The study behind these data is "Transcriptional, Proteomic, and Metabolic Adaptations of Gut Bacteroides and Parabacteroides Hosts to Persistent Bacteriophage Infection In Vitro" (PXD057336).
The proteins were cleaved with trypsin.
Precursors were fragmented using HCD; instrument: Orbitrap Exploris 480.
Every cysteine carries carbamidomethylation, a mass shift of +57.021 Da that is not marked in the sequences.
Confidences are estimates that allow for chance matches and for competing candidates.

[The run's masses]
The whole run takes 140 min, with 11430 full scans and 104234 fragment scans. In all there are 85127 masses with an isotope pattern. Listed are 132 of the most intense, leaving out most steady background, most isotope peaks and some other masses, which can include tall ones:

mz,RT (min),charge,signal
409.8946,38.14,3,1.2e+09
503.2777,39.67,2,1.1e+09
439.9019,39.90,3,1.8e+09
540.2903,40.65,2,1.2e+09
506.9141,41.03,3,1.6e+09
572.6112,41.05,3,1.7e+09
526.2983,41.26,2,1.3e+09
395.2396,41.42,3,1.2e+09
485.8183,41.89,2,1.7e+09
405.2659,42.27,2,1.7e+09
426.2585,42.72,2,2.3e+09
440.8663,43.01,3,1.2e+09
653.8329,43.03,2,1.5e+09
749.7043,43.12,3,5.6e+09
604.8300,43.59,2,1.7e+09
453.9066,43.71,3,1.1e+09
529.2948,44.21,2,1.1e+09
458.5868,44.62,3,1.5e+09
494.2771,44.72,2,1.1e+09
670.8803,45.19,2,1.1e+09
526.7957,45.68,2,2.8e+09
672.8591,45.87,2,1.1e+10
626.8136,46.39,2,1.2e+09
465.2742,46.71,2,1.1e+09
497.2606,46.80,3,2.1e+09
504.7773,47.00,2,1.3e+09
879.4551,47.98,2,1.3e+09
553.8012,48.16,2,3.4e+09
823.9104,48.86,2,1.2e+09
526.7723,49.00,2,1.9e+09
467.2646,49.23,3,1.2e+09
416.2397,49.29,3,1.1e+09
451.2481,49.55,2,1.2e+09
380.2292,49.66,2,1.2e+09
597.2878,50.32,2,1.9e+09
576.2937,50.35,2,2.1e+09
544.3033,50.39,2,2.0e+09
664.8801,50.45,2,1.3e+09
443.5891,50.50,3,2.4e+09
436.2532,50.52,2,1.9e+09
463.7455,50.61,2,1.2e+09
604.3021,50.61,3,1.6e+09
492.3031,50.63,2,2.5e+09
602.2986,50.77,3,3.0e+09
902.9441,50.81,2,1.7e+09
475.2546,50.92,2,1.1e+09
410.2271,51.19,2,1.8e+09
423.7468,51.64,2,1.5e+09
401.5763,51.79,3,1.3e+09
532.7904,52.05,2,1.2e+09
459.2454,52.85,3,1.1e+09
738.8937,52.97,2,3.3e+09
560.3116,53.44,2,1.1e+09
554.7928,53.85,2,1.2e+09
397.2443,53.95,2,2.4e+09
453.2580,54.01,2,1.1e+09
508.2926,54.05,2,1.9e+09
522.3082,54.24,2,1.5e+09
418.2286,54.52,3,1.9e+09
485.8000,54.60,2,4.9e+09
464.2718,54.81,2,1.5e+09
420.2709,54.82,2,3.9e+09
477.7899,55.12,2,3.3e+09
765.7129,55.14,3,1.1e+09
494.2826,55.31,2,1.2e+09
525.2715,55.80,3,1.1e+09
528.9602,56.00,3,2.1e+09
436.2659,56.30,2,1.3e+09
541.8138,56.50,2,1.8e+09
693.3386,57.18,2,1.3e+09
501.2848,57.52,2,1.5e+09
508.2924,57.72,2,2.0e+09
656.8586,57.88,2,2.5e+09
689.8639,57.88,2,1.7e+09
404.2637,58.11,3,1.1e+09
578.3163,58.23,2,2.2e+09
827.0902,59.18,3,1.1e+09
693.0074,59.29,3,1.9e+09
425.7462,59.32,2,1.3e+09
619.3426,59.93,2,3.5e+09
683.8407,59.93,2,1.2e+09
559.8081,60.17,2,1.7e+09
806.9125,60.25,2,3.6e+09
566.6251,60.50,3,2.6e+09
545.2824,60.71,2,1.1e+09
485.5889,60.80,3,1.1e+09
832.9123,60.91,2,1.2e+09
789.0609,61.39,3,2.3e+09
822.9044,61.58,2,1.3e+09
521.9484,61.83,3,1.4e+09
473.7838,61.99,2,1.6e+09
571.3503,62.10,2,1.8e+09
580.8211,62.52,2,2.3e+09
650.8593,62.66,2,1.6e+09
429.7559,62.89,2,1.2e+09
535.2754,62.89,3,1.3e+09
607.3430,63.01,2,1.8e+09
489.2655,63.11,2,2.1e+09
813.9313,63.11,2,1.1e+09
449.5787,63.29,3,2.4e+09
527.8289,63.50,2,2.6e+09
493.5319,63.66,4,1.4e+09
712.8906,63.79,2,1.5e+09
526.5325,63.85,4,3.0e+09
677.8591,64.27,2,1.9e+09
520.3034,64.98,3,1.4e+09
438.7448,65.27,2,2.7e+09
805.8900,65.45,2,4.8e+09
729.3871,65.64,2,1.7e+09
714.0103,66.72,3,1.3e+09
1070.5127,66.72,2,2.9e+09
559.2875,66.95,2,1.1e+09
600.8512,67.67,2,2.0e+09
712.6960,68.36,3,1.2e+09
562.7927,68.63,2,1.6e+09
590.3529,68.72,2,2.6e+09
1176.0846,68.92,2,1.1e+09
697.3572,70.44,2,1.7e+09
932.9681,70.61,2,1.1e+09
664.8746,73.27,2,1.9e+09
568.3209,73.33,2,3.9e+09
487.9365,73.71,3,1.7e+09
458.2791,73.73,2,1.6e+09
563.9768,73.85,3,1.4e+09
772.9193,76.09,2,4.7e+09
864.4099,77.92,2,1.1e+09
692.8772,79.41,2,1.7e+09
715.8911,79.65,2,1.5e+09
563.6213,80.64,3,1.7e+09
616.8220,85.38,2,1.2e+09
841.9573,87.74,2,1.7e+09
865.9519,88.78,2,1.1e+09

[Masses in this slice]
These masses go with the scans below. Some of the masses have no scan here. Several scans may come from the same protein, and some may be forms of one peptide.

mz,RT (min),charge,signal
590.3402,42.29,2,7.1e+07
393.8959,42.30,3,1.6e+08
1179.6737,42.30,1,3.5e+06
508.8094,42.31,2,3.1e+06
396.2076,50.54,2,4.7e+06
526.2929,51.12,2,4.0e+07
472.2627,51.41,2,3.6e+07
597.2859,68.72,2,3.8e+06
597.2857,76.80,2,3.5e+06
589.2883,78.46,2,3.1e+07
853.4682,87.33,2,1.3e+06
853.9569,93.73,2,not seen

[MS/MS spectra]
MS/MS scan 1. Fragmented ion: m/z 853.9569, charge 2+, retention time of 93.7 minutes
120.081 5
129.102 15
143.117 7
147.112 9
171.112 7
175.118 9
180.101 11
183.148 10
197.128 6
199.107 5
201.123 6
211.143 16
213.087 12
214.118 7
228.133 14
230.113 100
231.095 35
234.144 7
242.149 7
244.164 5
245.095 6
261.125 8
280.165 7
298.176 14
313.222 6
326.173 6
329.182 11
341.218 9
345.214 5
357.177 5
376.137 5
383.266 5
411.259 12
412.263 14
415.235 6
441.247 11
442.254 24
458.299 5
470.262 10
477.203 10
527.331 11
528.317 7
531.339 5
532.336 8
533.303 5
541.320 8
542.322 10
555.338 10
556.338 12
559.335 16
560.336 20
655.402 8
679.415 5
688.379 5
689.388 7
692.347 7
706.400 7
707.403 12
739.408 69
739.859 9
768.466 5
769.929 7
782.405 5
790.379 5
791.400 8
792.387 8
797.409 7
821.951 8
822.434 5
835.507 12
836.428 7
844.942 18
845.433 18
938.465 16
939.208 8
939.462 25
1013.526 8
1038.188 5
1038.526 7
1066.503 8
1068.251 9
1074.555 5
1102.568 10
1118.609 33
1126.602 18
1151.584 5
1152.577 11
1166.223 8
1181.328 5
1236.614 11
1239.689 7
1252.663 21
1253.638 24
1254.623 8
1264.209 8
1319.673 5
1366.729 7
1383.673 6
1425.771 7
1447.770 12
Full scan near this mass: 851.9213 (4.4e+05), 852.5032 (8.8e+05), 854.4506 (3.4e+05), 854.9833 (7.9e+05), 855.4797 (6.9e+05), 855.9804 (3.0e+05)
Proposed peptide: VGALLTNVFSGN[Deamidated]VTTGR
Estimated confidence: good, 85%
Could also be: none
Fragment assignments: 120.081 is Imm-F | 129.102 is a2 | 175.118 is y1 | 228.133 is b3 | 313.222 is a4 | 341.218 is b4 | 533.303 is y5 | 768.466 is b8 | 792.387 is y8 | 844.942 is precursor-H2O^2 | 845.433 is precursor-NH3^2 | 939.462 is y9 | 1038.526 is y10 | 1152.577 is y11

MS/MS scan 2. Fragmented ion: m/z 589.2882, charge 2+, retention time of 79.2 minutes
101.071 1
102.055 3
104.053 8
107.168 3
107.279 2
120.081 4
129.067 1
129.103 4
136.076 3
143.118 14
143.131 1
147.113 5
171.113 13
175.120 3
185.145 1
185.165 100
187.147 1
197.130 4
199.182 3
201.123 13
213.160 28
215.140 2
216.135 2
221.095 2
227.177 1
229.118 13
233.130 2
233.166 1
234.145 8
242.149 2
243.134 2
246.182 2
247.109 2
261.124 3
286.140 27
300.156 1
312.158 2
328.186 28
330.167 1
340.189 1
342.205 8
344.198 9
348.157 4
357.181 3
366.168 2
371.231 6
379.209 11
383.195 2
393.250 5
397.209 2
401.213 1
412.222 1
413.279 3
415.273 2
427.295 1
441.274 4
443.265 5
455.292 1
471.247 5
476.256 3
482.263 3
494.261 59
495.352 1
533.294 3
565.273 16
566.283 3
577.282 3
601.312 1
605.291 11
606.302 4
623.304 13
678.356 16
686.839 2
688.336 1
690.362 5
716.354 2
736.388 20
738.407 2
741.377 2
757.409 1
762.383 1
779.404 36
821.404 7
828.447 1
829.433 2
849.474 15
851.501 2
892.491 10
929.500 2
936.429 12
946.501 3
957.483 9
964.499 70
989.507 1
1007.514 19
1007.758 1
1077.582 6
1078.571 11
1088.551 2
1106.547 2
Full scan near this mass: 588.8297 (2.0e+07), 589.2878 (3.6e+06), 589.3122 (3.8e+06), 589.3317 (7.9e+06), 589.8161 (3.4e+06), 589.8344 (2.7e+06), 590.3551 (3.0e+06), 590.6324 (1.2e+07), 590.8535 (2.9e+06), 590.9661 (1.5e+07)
Proposed peptide: AGLDMLRAEMA
Estimated confidence: good, 90%
Could also be: none
Fragment assignments: 101.071 is a2 | 102.055 is Imm-E | 104.053 is Imm-M | 129.067 is b2 | 221.095 is y2 | 242.149 is b3 | 357.181 is b4 | 379.209 is b7^2 | 577.282 is y5 | 601.312 is b6 | 690.362 is y6 | 757.409 is b7 | 821.404 is y7 | 828.447 is b8 | 929.500 is a9 | 936.429 is y8 | 957.483 is b9 | 1088.551 is b10 | 1106.547 is y10
Further peaks fit a co-eluting peptide: VIDLLEPYSK [z=2] - 147.113 is y1 | 213.160 is b2 | 234.145 is y2 | 328.186 is b3 | 397.209 is y3 | 441.274 is b4 | 494.261 is y4 | 623.304 is y5 | 736.388 is y6 | 849.474 is y7 | 964.499 is y8

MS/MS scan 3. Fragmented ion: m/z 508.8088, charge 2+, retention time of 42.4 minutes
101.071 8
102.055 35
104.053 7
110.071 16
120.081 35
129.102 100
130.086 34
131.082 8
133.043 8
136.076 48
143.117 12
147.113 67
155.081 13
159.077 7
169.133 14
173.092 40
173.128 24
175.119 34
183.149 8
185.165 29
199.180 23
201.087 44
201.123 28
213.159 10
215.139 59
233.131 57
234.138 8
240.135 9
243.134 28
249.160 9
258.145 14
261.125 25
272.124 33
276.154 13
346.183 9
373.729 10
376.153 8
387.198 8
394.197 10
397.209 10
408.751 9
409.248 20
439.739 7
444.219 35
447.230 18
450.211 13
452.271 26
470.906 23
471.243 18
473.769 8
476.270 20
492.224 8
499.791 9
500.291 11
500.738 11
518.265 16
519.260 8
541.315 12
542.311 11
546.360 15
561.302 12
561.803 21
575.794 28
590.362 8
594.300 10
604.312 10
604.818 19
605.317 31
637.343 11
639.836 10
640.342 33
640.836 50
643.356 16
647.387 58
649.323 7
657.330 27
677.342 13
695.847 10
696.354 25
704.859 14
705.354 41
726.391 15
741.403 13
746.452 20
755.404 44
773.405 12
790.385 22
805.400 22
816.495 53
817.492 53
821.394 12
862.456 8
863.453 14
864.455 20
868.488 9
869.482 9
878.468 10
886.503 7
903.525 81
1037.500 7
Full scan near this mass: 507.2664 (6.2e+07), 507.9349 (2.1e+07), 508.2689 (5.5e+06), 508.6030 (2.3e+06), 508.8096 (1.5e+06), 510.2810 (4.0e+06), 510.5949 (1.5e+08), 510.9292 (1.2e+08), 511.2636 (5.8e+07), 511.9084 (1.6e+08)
Proposed peptide: ISGNVLTGKK
Estimated confidence: firm, 98%
Could also be: none
Fragment assignments: 129.102 is y1-H2O | 130.086 is y1-NH3 | 147.113 is y1 | 173.128 is a2 | 201.123 is b2 | 240.135 is b3-H2O | 258.145 is b3 | 408.751 is y8^2 | 452.271 is y9^2 | 500.291 is precursor-NH3^2 | 546.360 is y5 | 816.495 is y8 | 817.492 is y8 isotope | 886.503 is y9-NH3 | 903.525 is y9

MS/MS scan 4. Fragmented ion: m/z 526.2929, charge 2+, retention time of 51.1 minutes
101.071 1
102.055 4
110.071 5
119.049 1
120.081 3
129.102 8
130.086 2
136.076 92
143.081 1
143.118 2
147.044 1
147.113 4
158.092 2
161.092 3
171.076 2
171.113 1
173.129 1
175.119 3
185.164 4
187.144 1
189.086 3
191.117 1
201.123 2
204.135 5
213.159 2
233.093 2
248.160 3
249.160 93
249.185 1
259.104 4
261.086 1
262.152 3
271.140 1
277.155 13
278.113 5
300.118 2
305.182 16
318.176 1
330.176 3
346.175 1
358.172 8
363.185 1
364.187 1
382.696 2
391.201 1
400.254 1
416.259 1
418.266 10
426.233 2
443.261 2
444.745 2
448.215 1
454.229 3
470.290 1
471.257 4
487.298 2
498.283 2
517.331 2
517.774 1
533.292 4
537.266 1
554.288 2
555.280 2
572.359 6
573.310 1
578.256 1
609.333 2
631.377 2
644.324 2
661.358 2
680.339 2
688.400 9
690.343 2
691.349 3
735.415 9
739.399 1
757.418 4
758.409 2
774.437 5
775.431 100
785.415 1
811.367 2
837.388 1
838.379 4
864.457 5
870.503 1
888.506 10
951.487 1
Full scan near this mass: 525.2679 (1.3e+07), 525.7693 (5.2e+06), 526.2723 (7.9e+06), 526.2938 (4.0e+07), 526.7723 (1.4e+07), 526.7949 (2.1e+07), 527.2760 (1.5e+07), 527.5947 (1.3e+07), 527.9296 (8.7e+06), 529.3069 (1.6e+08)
Proposed peptide: YISGNVLTGK
Estimated confidence: firm, 99%
Could also be: none
Fragment assignments: 129.102 is y1-H2O | 130.086 is y1-NH3 | 136.076 is Imm-Y | 147.113 is y1 | 173.129 is internal IS-CO | 185.164 is internal VL-CO | 201.123 is internal IS | 204.135 is y2 | 213.159 is internal VL | 249.160 is a2 | 259.104 is internal SGN | 271.140 is internal GNV | 277.155 is b2 | 305.182 is y3 | 346.175 is b3-H2O | 358.172 is internal SGNV | 364.187 is b3 | 400.254 is y4-H2O | 418.266 is y4 | 517.331 is y5 | 517.774 is precursor-NH3^2 | 631.377 is y6 | 688.400 is y7 | 757.418 is y8-H2O | 758.409 is y8-NH3 | 775.431 is y8 | 870.503 is y9-H2O
Further peaks fit a co-eluting peptide: TSEYGVQLR [z=2] - 175.119 is y1 | 189.086 is b2 | 416.259 is y3 | 735.415 is y6 | 864.457 is y7 | 951.487 is y8

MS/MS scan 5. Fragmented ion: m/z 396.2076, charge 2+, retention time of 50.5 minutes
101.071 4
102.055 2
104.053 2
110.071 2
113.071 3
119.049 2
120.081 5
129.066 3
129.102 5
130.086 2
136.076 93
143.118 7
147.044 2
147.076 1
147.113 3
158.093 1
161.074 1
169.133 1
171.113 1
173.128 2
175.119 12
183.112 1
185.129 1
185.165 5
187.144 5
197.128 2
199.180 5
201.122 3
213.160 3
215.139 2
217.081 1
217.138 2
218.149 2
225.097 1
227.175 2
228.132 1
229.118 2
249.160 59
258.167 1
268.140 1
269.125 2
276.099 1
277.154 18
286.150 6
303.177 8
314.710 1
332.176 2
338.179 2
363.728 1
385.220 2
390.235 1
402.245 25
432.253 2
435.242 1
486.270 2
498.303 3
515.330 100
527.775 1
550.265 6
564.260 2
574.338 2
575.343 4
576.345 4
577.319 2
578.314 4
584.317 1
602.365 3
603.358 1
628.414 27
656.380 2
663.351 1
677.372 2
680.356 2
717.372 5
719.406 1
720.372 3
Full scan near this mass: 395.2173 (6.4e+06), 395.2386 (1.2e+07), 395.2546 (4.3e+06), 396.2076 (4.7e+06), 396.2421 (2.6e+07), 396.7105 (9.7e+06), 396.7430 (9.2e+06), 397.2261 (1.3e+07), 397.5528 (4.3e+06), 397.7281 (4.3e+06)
Relative to scan 2, this peptide measures about 386.16 Da lighter. The peaks in common include scan 2's b2. Moved by the same mass: that scan's y7 to 435.242 (y3 here), y8 to 550.265 (y4 here), y10 to 720.372 (y6 here).
Proposed peptide: AGLDM[Oxidation]LR
Estimated confidence: good, 90%
Could also be: none
Fragment assignments: 101.071 is a2 | 104.053 is Imm-M | 129.066 is b2 | 158.093 is y1-NH3 | 175.119 is y1 | 332.176 is y5^2 | 435.242 is y3 | 486.270 is y4-CH4SO | 550.265 is y4 | 663.351 is y5 | 720.372 is y6

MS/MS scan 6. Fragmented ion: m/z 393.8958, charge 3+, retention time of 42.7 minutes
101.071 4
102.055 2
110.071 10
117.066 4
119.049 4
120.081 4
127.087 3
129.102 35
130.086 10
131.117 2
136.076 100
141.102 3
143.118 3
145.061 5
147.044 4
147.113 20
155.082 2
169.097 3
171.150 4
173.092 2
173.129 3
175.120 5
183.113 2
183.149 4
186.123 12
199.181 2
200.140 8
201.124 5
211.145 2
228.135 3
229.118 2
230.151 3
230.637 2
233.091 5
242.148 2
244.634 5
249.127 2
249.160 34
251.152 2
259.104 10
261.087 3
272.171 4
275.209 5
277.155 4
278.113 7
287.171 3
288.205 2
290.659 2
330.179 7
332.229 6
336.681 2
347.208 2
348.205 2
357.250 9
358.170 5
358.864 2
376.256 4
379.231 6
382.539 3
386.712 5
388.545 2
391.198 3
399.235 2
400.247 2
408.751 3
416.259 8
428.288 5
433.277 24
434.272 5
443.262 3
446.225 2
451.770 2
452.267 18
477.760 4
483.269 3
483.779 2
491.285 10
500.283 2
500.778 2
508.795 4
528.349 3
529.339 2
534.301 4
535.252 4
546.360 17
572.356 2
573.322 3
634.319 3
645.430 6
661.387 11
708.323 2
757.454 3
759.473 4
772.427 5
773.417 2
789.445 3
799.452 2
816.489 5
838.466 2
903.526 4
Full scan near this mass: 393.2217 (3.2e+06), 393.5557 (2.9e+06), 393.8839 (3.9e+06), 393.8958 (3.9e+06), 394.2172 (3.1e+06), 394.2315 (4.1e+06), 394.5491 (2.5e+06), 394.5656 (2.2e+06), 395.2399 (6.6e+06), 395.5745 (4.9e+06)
Compared with scan 4, the neutral mass is about 128.09 Da heavier. Recurring here: scan 4's b2 and y1. Moved by the same mass: scan 4's y2 to 332.229 (y3 here), y3 to 433.277 (y4 here), y4 to 546.360 (y5 here), y5 to 645.430 (y6 here), y6 to 759.473 (y7 here).
Proposed peptide: YISGNVLTGKK
Estimated confidence: firm, 99%
Could also be: none
Fragment assignments: 117.066 is internal SG-CO | 129.102 is y1-H2O | 130.086 is y1-NH3 | 136.076 is Imm-Y | 145.061 is internal SG | 147.113 is y1 | 173.129 is internal IS-CO | 183.113 is internal IS-H2O | 186.123 is internal GK | 201.124 is internal IS | 249.160 is a2 | 259.104 is internal SGN | 275.209 is y2 | 277.155 is b2 | 287.171 is internal TGK | 332.229 is y3 | 358.170 is internal SGNV | 408.751 is y8^2 | 433.277 is y4 | 443.262 is y9-H2O^2 | 452.267 is y9^2 | 528.349 is y5-H2O | 529.339 is y5-NH3 | 535.252 is b5 | 546.360 is y5 | 634.319 is b6 | 645.430 is y6 | 759.473 is y7 | 816.489 is y8 | 903.526 is y9
Further peaks fit a co-eluting peptide: YNLQGIDTKK [z=3] - 278.113 is b2 | 376.256 is y3 | 391.198 is b3 | 491.285 is y4 | 661.387 is y6 | 789.445 is y7

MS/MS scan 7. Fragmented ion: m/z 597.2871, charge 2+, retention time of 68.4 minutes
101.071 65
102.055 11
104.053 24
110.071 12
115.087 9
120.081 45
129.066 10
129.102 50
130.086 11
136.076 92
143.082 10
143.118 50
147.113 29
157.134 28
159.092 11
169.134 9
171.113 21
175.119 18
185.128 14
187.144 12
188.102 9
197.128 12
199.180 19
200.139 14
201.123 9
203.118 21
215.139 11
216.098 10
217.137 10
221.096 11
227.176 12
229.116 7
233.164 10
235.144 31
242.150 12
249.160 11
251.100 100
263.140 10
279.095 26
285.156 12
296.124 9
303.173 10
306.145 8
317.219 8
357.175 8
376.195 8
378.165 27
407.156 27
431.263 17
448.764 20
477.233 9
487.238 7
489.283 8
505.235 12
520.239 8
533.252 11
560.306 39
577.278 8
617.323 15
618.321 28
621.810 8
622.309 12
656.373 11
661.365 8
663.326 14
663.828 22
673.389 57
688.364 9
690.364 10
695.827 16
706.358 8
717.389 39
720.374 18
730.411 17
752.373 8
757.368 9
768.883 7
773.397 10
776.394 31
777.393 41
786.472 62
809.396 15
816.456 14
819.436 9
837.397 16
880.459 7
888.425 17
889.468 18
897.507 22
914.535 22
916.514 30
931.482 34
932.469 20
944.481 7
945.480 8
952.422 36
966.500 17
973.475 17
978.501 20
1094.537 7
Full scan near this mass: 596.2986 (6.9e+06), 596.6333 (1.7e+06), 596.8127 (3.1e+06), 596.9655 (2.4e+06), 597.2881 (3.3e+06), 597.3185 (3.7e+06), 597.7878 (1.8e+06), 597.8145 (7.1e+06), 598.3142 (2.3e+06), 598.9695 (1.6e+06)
Compared with scan 2, the neutral mass is about 16.00 Da heavier. Recurring here: scan 2's b2, b3, b4, y2, y5 and y6. Moved by the same mass: that scan's b7 to 773.397, b9 to 973.475, y7 to 837.397, y8 to 952.422.
Proposed peptide: AGLDM[Oxidation]LRAEMA
Estimated confidence: good, 90%
Could also be: none
Fragment assignments: 101.071 is a2 | 102.055 is Imm-E | 104.053 is Imm-M | 129.066 is b2 | 221.096 is y2 | 242.150 is b3 | 357.175 is b4 | 487.238 is b9^2 | 533.252 is y9^2 | 577.278 is y5 | 690.364 is y6 | 773.397 is b7 | 837.397 is y7 | 888.425 is y8-CH4SO | 945.480 is a9 | 952.422 is y8 | 973.475 is b9
Further peaks fit a co-eluting peptide: VYDVVISDGAR [z=2] - 175.119 is y1 | 263.140 is b2 | 378.165 is b3 | 477.233 is b4 | 505.235 is y5 | 618.321 is y6 | 717.389 is y7 | 816.456 is y8 | 931.482 is y9

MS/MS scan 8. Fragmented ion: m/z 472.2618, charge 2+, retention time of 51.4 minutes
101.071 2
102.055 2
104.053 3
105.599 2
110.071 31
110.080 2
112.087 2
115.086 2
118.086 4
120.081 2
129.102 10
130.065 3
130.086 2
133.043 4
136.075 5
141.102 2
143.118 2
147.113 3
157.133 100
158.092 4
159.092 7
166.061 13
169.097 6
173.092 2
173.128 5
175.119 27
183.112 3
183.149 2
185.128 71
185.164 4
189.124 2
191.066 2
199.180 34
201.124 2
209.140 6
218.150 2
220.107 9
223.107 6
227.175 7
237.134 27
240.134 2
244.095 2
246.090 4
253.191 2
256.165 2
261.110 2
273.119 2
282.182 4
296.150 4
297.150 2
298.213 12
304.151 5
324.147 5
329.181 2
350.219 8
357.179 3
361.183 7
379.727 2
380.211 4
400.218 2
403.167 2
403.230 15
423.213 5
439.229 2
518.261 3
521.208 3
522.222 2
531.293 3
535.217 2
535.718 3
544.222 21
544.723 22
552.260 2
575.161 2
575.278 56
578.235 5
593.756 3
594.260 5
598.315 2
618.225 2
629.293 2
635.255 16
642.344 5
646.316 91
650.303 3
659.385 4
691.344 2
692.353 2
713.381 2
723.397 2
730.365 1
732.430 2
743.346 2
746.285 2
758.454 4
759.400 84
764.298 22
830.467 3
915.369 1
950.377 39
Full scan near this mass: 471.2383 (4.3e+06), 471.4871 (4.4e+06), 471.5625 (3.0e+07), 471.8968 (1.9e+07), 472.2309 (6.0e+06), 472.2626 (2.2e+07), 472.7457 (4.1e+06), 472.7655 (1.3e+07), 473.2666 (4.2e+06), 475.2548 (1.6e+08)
Proposed peptide: AIIAGDIDR
Estimated confidence: firm, 99%
Could also be: none
Fragment assignments: 112.087 is Imm-R-NH3 | 157.133 is a2 | 158.092 is y1-NH3 | 175.119 is y1 | 185.128 is b2 | 199.180 is internal II-CO | 227.175 is internal II | 244.095 is internal AGD | 273.119 is y2-NH3 | 298.213 is b3 | 357.179 is internal IAGD | 403.230 is y3 | 518.261 is y4 | 575.278 is y5 | 629.293 is y6-NH3 | 646.316 is y6 | 759.400 is y7

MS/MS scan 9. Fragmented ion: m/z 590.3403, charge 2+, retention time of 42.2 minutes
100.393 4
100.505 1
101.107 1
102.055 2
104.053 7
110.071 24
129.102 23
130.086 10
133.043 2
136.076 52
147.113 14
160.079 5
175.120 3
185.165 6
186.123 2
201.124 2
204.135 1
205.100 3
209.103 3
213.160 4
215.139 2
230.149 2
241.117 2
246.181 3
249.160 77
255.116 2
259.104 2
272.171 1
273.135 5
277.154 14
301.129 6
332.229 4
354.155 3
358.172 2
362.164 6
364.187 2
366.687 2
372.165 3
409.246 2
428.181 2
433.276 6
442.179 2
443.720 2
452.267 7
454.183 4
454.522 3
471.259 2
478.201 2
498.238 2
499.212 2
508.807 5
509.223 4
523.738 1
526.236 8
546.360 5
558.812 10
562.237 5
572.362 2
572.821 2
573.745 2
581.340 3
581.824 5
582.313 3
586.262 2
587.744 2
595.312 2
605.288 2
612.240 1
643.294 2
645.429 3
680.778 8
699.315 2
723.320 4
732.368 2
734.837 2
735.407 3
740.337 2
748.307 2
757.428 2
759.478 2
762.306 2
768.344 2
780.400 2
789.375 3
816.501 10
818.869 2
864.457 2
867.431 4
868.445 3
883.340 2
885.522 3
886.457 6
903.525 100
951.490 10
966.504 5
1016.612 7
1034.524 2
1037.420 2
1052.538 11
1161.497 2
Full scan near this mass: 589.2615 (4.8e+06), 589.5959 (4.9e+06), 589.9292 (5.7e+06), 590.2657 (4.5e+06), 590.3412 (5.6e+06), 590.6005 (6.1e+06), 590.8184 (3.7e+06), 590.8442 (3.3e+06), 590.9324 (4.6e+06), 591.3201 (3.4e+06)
Same neutral mass as scan 6, in a different charge state and at about the same time. Shared peaks include that scan's y3, y4, y5, y6, y7, y8, y9 and y9^2.
Proposed peptide: YISGNVLTGKK
Estimated confidence: firm, 99%
Could also be: none
Fragment assignments: 101.107 is Imm-K | 129.102 is y1-H2O | 130.086 is y1-NH3 | 136.076 is Imm-Y | 147.113 is y1 | 185.165 is internal VL-CO | 186.123 is internal GK | 201.124 is internal IS | 213.160 is internal VL | 215.139 is internal LT | 249.160 is a2 | 259.104 is internal SGN | 277.154 is b2 | 332.229 is y3 | 358.172 is internal SGNV | 364.187 is b3 | 433.276 is y4 | 452.267 is y9^2 | 508.807 is y10^2 | 546.360 is y5 | 581.340 is precursor-H2O^2 | 581.824 is precursor-NH3^2 | 645.429 is y6 | 759.478 is y7 | 816.501 is y8 | 885.522 is y9-H2O | 903.525 is y9 | 1016.612 is y10

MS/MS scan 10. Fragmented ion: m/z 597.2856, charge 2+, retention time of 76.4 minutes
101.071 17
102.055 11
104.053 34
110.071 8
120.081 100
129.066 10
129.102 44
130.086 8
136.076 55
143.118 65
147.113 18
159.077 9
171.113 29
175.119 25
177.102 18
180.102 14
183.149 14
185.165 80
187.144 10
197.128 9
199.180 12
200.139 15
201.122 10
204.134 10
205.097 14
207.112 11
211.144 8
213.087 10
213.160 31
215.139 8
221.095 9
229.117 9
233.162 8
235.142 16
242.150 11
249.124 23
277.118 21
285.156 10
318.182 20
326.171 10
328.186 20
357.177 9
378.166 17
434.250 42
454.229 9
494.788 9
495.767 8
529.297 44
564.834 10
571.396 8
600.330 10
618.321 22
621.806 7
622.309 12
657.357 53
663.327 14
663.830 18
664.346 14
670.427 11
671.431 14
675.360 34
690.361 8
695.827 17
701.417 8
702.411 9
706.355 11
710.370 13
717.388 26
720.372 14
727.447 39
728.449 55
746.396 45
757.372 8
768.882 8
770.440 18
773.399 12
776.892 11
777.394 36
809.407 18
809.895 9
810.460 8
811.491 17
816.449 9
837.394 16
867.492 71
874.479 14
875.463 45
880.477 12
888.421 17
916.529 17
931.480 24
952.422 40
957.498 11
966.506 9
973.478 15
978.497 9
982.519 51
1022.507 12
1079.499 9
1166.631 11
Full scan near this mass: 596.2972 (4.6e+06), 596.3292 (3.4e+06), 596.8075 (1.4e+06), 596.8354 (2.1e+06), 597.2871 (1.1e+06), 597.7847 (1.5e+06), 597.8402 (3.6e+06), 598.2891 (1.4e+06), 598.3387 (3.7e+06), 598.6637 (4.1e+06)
Same precursor as scan 7, but 8 min later. The peaks in common include that scan's b3, b4, b7, b9, y2, y6, y7 and y8.
Proposed peptide: AGLDM[Oxidation]LRAEMA
Estimated confidence: fair, 80%
Could also be: AGLDMLRSEMA (speculative, 10%)
Fragment assignments under the best match: 101.071 is a2 | 102.055 is Imm-E | 104.053 is Imm-M | 129.066 is b2 | 221.095 is y2 | 242.150 is b3 | 357.177 is b4 | 690.361 is y6 | 773.399 is b7 | 837.394 is y7 | 888.421 is y8-CH4SO | 952.422 is y8 | 973.478 is b9
Further peaks fit a co-eluting peptide: VIDPLGAPLDGK [z=2] - 147.113 is y1 | 204.134 is y2 | 213.160 is b2 | 328.186 is b3 | 529.297 is y5 | 657.357 is y7 | 770.440 is y8 | 867.492 is y9 | 982.519 is y10

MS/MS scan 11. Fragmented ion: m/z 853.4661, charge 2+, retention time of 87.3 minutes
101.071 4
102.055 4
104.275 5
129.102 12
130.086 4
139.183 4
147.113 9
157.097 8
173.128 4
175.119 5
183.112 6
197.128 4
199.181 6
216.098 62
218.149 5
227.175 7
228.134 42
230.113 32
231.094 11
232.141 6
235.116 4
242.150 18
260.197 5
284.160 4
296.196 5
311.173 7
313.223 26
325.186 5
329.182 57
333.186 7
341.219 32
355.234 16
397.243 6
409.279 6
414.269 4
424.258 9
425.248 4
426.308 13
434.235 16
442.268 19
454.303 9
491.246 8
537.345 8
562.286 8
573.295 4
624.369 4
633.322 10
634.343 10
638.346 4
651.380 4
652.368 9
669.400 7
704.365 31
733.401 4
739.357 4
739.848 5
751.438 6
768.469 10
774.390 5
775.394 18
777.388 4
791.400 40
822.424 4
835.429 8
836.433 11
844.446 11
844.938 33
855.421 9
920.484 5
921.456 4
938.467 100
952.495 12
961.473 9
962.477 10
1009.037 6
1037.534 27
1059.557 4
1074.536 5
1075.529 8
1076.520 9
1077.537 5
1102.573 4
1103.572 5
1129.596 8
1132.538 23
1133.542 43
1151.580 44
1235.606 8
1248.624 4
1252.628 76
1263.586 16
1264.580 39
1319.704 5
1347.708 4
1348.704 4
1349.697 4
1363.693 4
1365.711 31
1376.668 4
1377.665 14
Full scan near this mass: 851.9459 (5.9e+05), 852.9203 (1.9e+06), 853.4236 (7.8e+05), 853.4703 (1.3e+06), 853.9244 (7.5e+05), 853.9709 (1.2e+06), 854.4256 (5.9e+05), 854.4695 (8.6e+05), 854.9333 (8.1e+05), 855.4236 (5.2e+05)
Compared with scan 1, this peptide measures about 0.98 Da lighter. The peaks in common include that scan's b3, b4 and y1. Moved by the same mass: scan 1's y8 to 791.400, y9 to 938.467, y10 to 1037.534, y11 to 1151.580.
Proposed peptide: VGALLTNVFSGNVTTGR
Estimated confidence: firm, 99%
Could also be: none
Fragment assignments: 129.102 is a2 | 157.097 is b2 | 175.119 is y1 | 199.181 is internal LL-CO | 227.175 is internal LL | 228.134 is b3 | 232.141 is y2 | 242.150 is internal GAL | 313.223 is a4 | 333.186 is y3 | 341.219 is b4 | 355.234 is internal GALL | 426.308 is a5 | 434.235 is y4 | 454.303 is b5 | 537.345 is b6-H2O | 651.380 is b7-H2O | 652.368 is b7-NH3 | 704.365 is y7 | 751.438 is b8-NH3 | 791.400 is y8 | 938.467 is y9 | 1037.534 is y10 | 1151.580 is y11 | 1235.606 is y12-NH3 | 1252.628 is y12 | 1347.708 is y13-H2O | 1348.704 is y13-H2O isotope | 1349.697 is y13-H2O 2nd isotope | 1365.711 is y13
Further peaks fit a co-eluting peptide: TNLLMGNWAAAASDAAK [z=2] - 147.113 is y1 | 216.098 is b2 | 218.149 is y2 | 329.182 is b3 | 442.268 is b4 | 491.246 is y5 | 562.286 is y6 | 633.322 is y7 | 775.394 is y9 | 961.473 is y10 | 1132.538 is y12 | 1376.668 is y14

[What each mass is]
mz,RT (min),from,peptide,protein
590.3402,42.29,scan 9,YISGNVLTGKK,nqrA
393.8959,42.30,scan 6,YISGNVLTGKK,nqrA
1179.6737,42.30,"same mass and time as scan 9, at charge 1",YISGNVLTGKK,nqrA
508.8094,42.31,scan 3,ISGNVLTGKK,nqrA
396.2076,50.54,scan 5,AGLDM[Oxidation]LR,nqrA
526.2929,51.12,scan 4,YISGNVLTGK,nqrA
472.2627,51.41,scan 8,AIIAGDIDR,nqrA
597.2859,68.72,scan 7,AGLDM[Oxidation]LRAEMA,nqrA
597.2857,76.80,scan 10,AGLDM[Oxidation]LRAEMA (uncertain),"nqrA, if the peptide is right"
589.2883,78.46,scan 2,AGLDMLRAEMA,nqrA
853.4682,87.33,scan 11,VGALLTNVFSGNVTTGR,nqrA
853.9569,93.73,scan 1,VGALLTNVFSGN[Deamidated]VTTGR,nqrA

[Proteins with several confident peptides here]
- Scans 1, 2, 3, 4, 5, 6, 7, 8, 9 and 11: 7 peptides of Na(+)-translocating NADH-quinone reductase subunit A (nqrA, A0A412NXR9, Bacteroides intestinalis). These scans cover residues 280-296, 300-310, 399-407 and 440-450 of its 450 residues. Scan 10 may belong here too.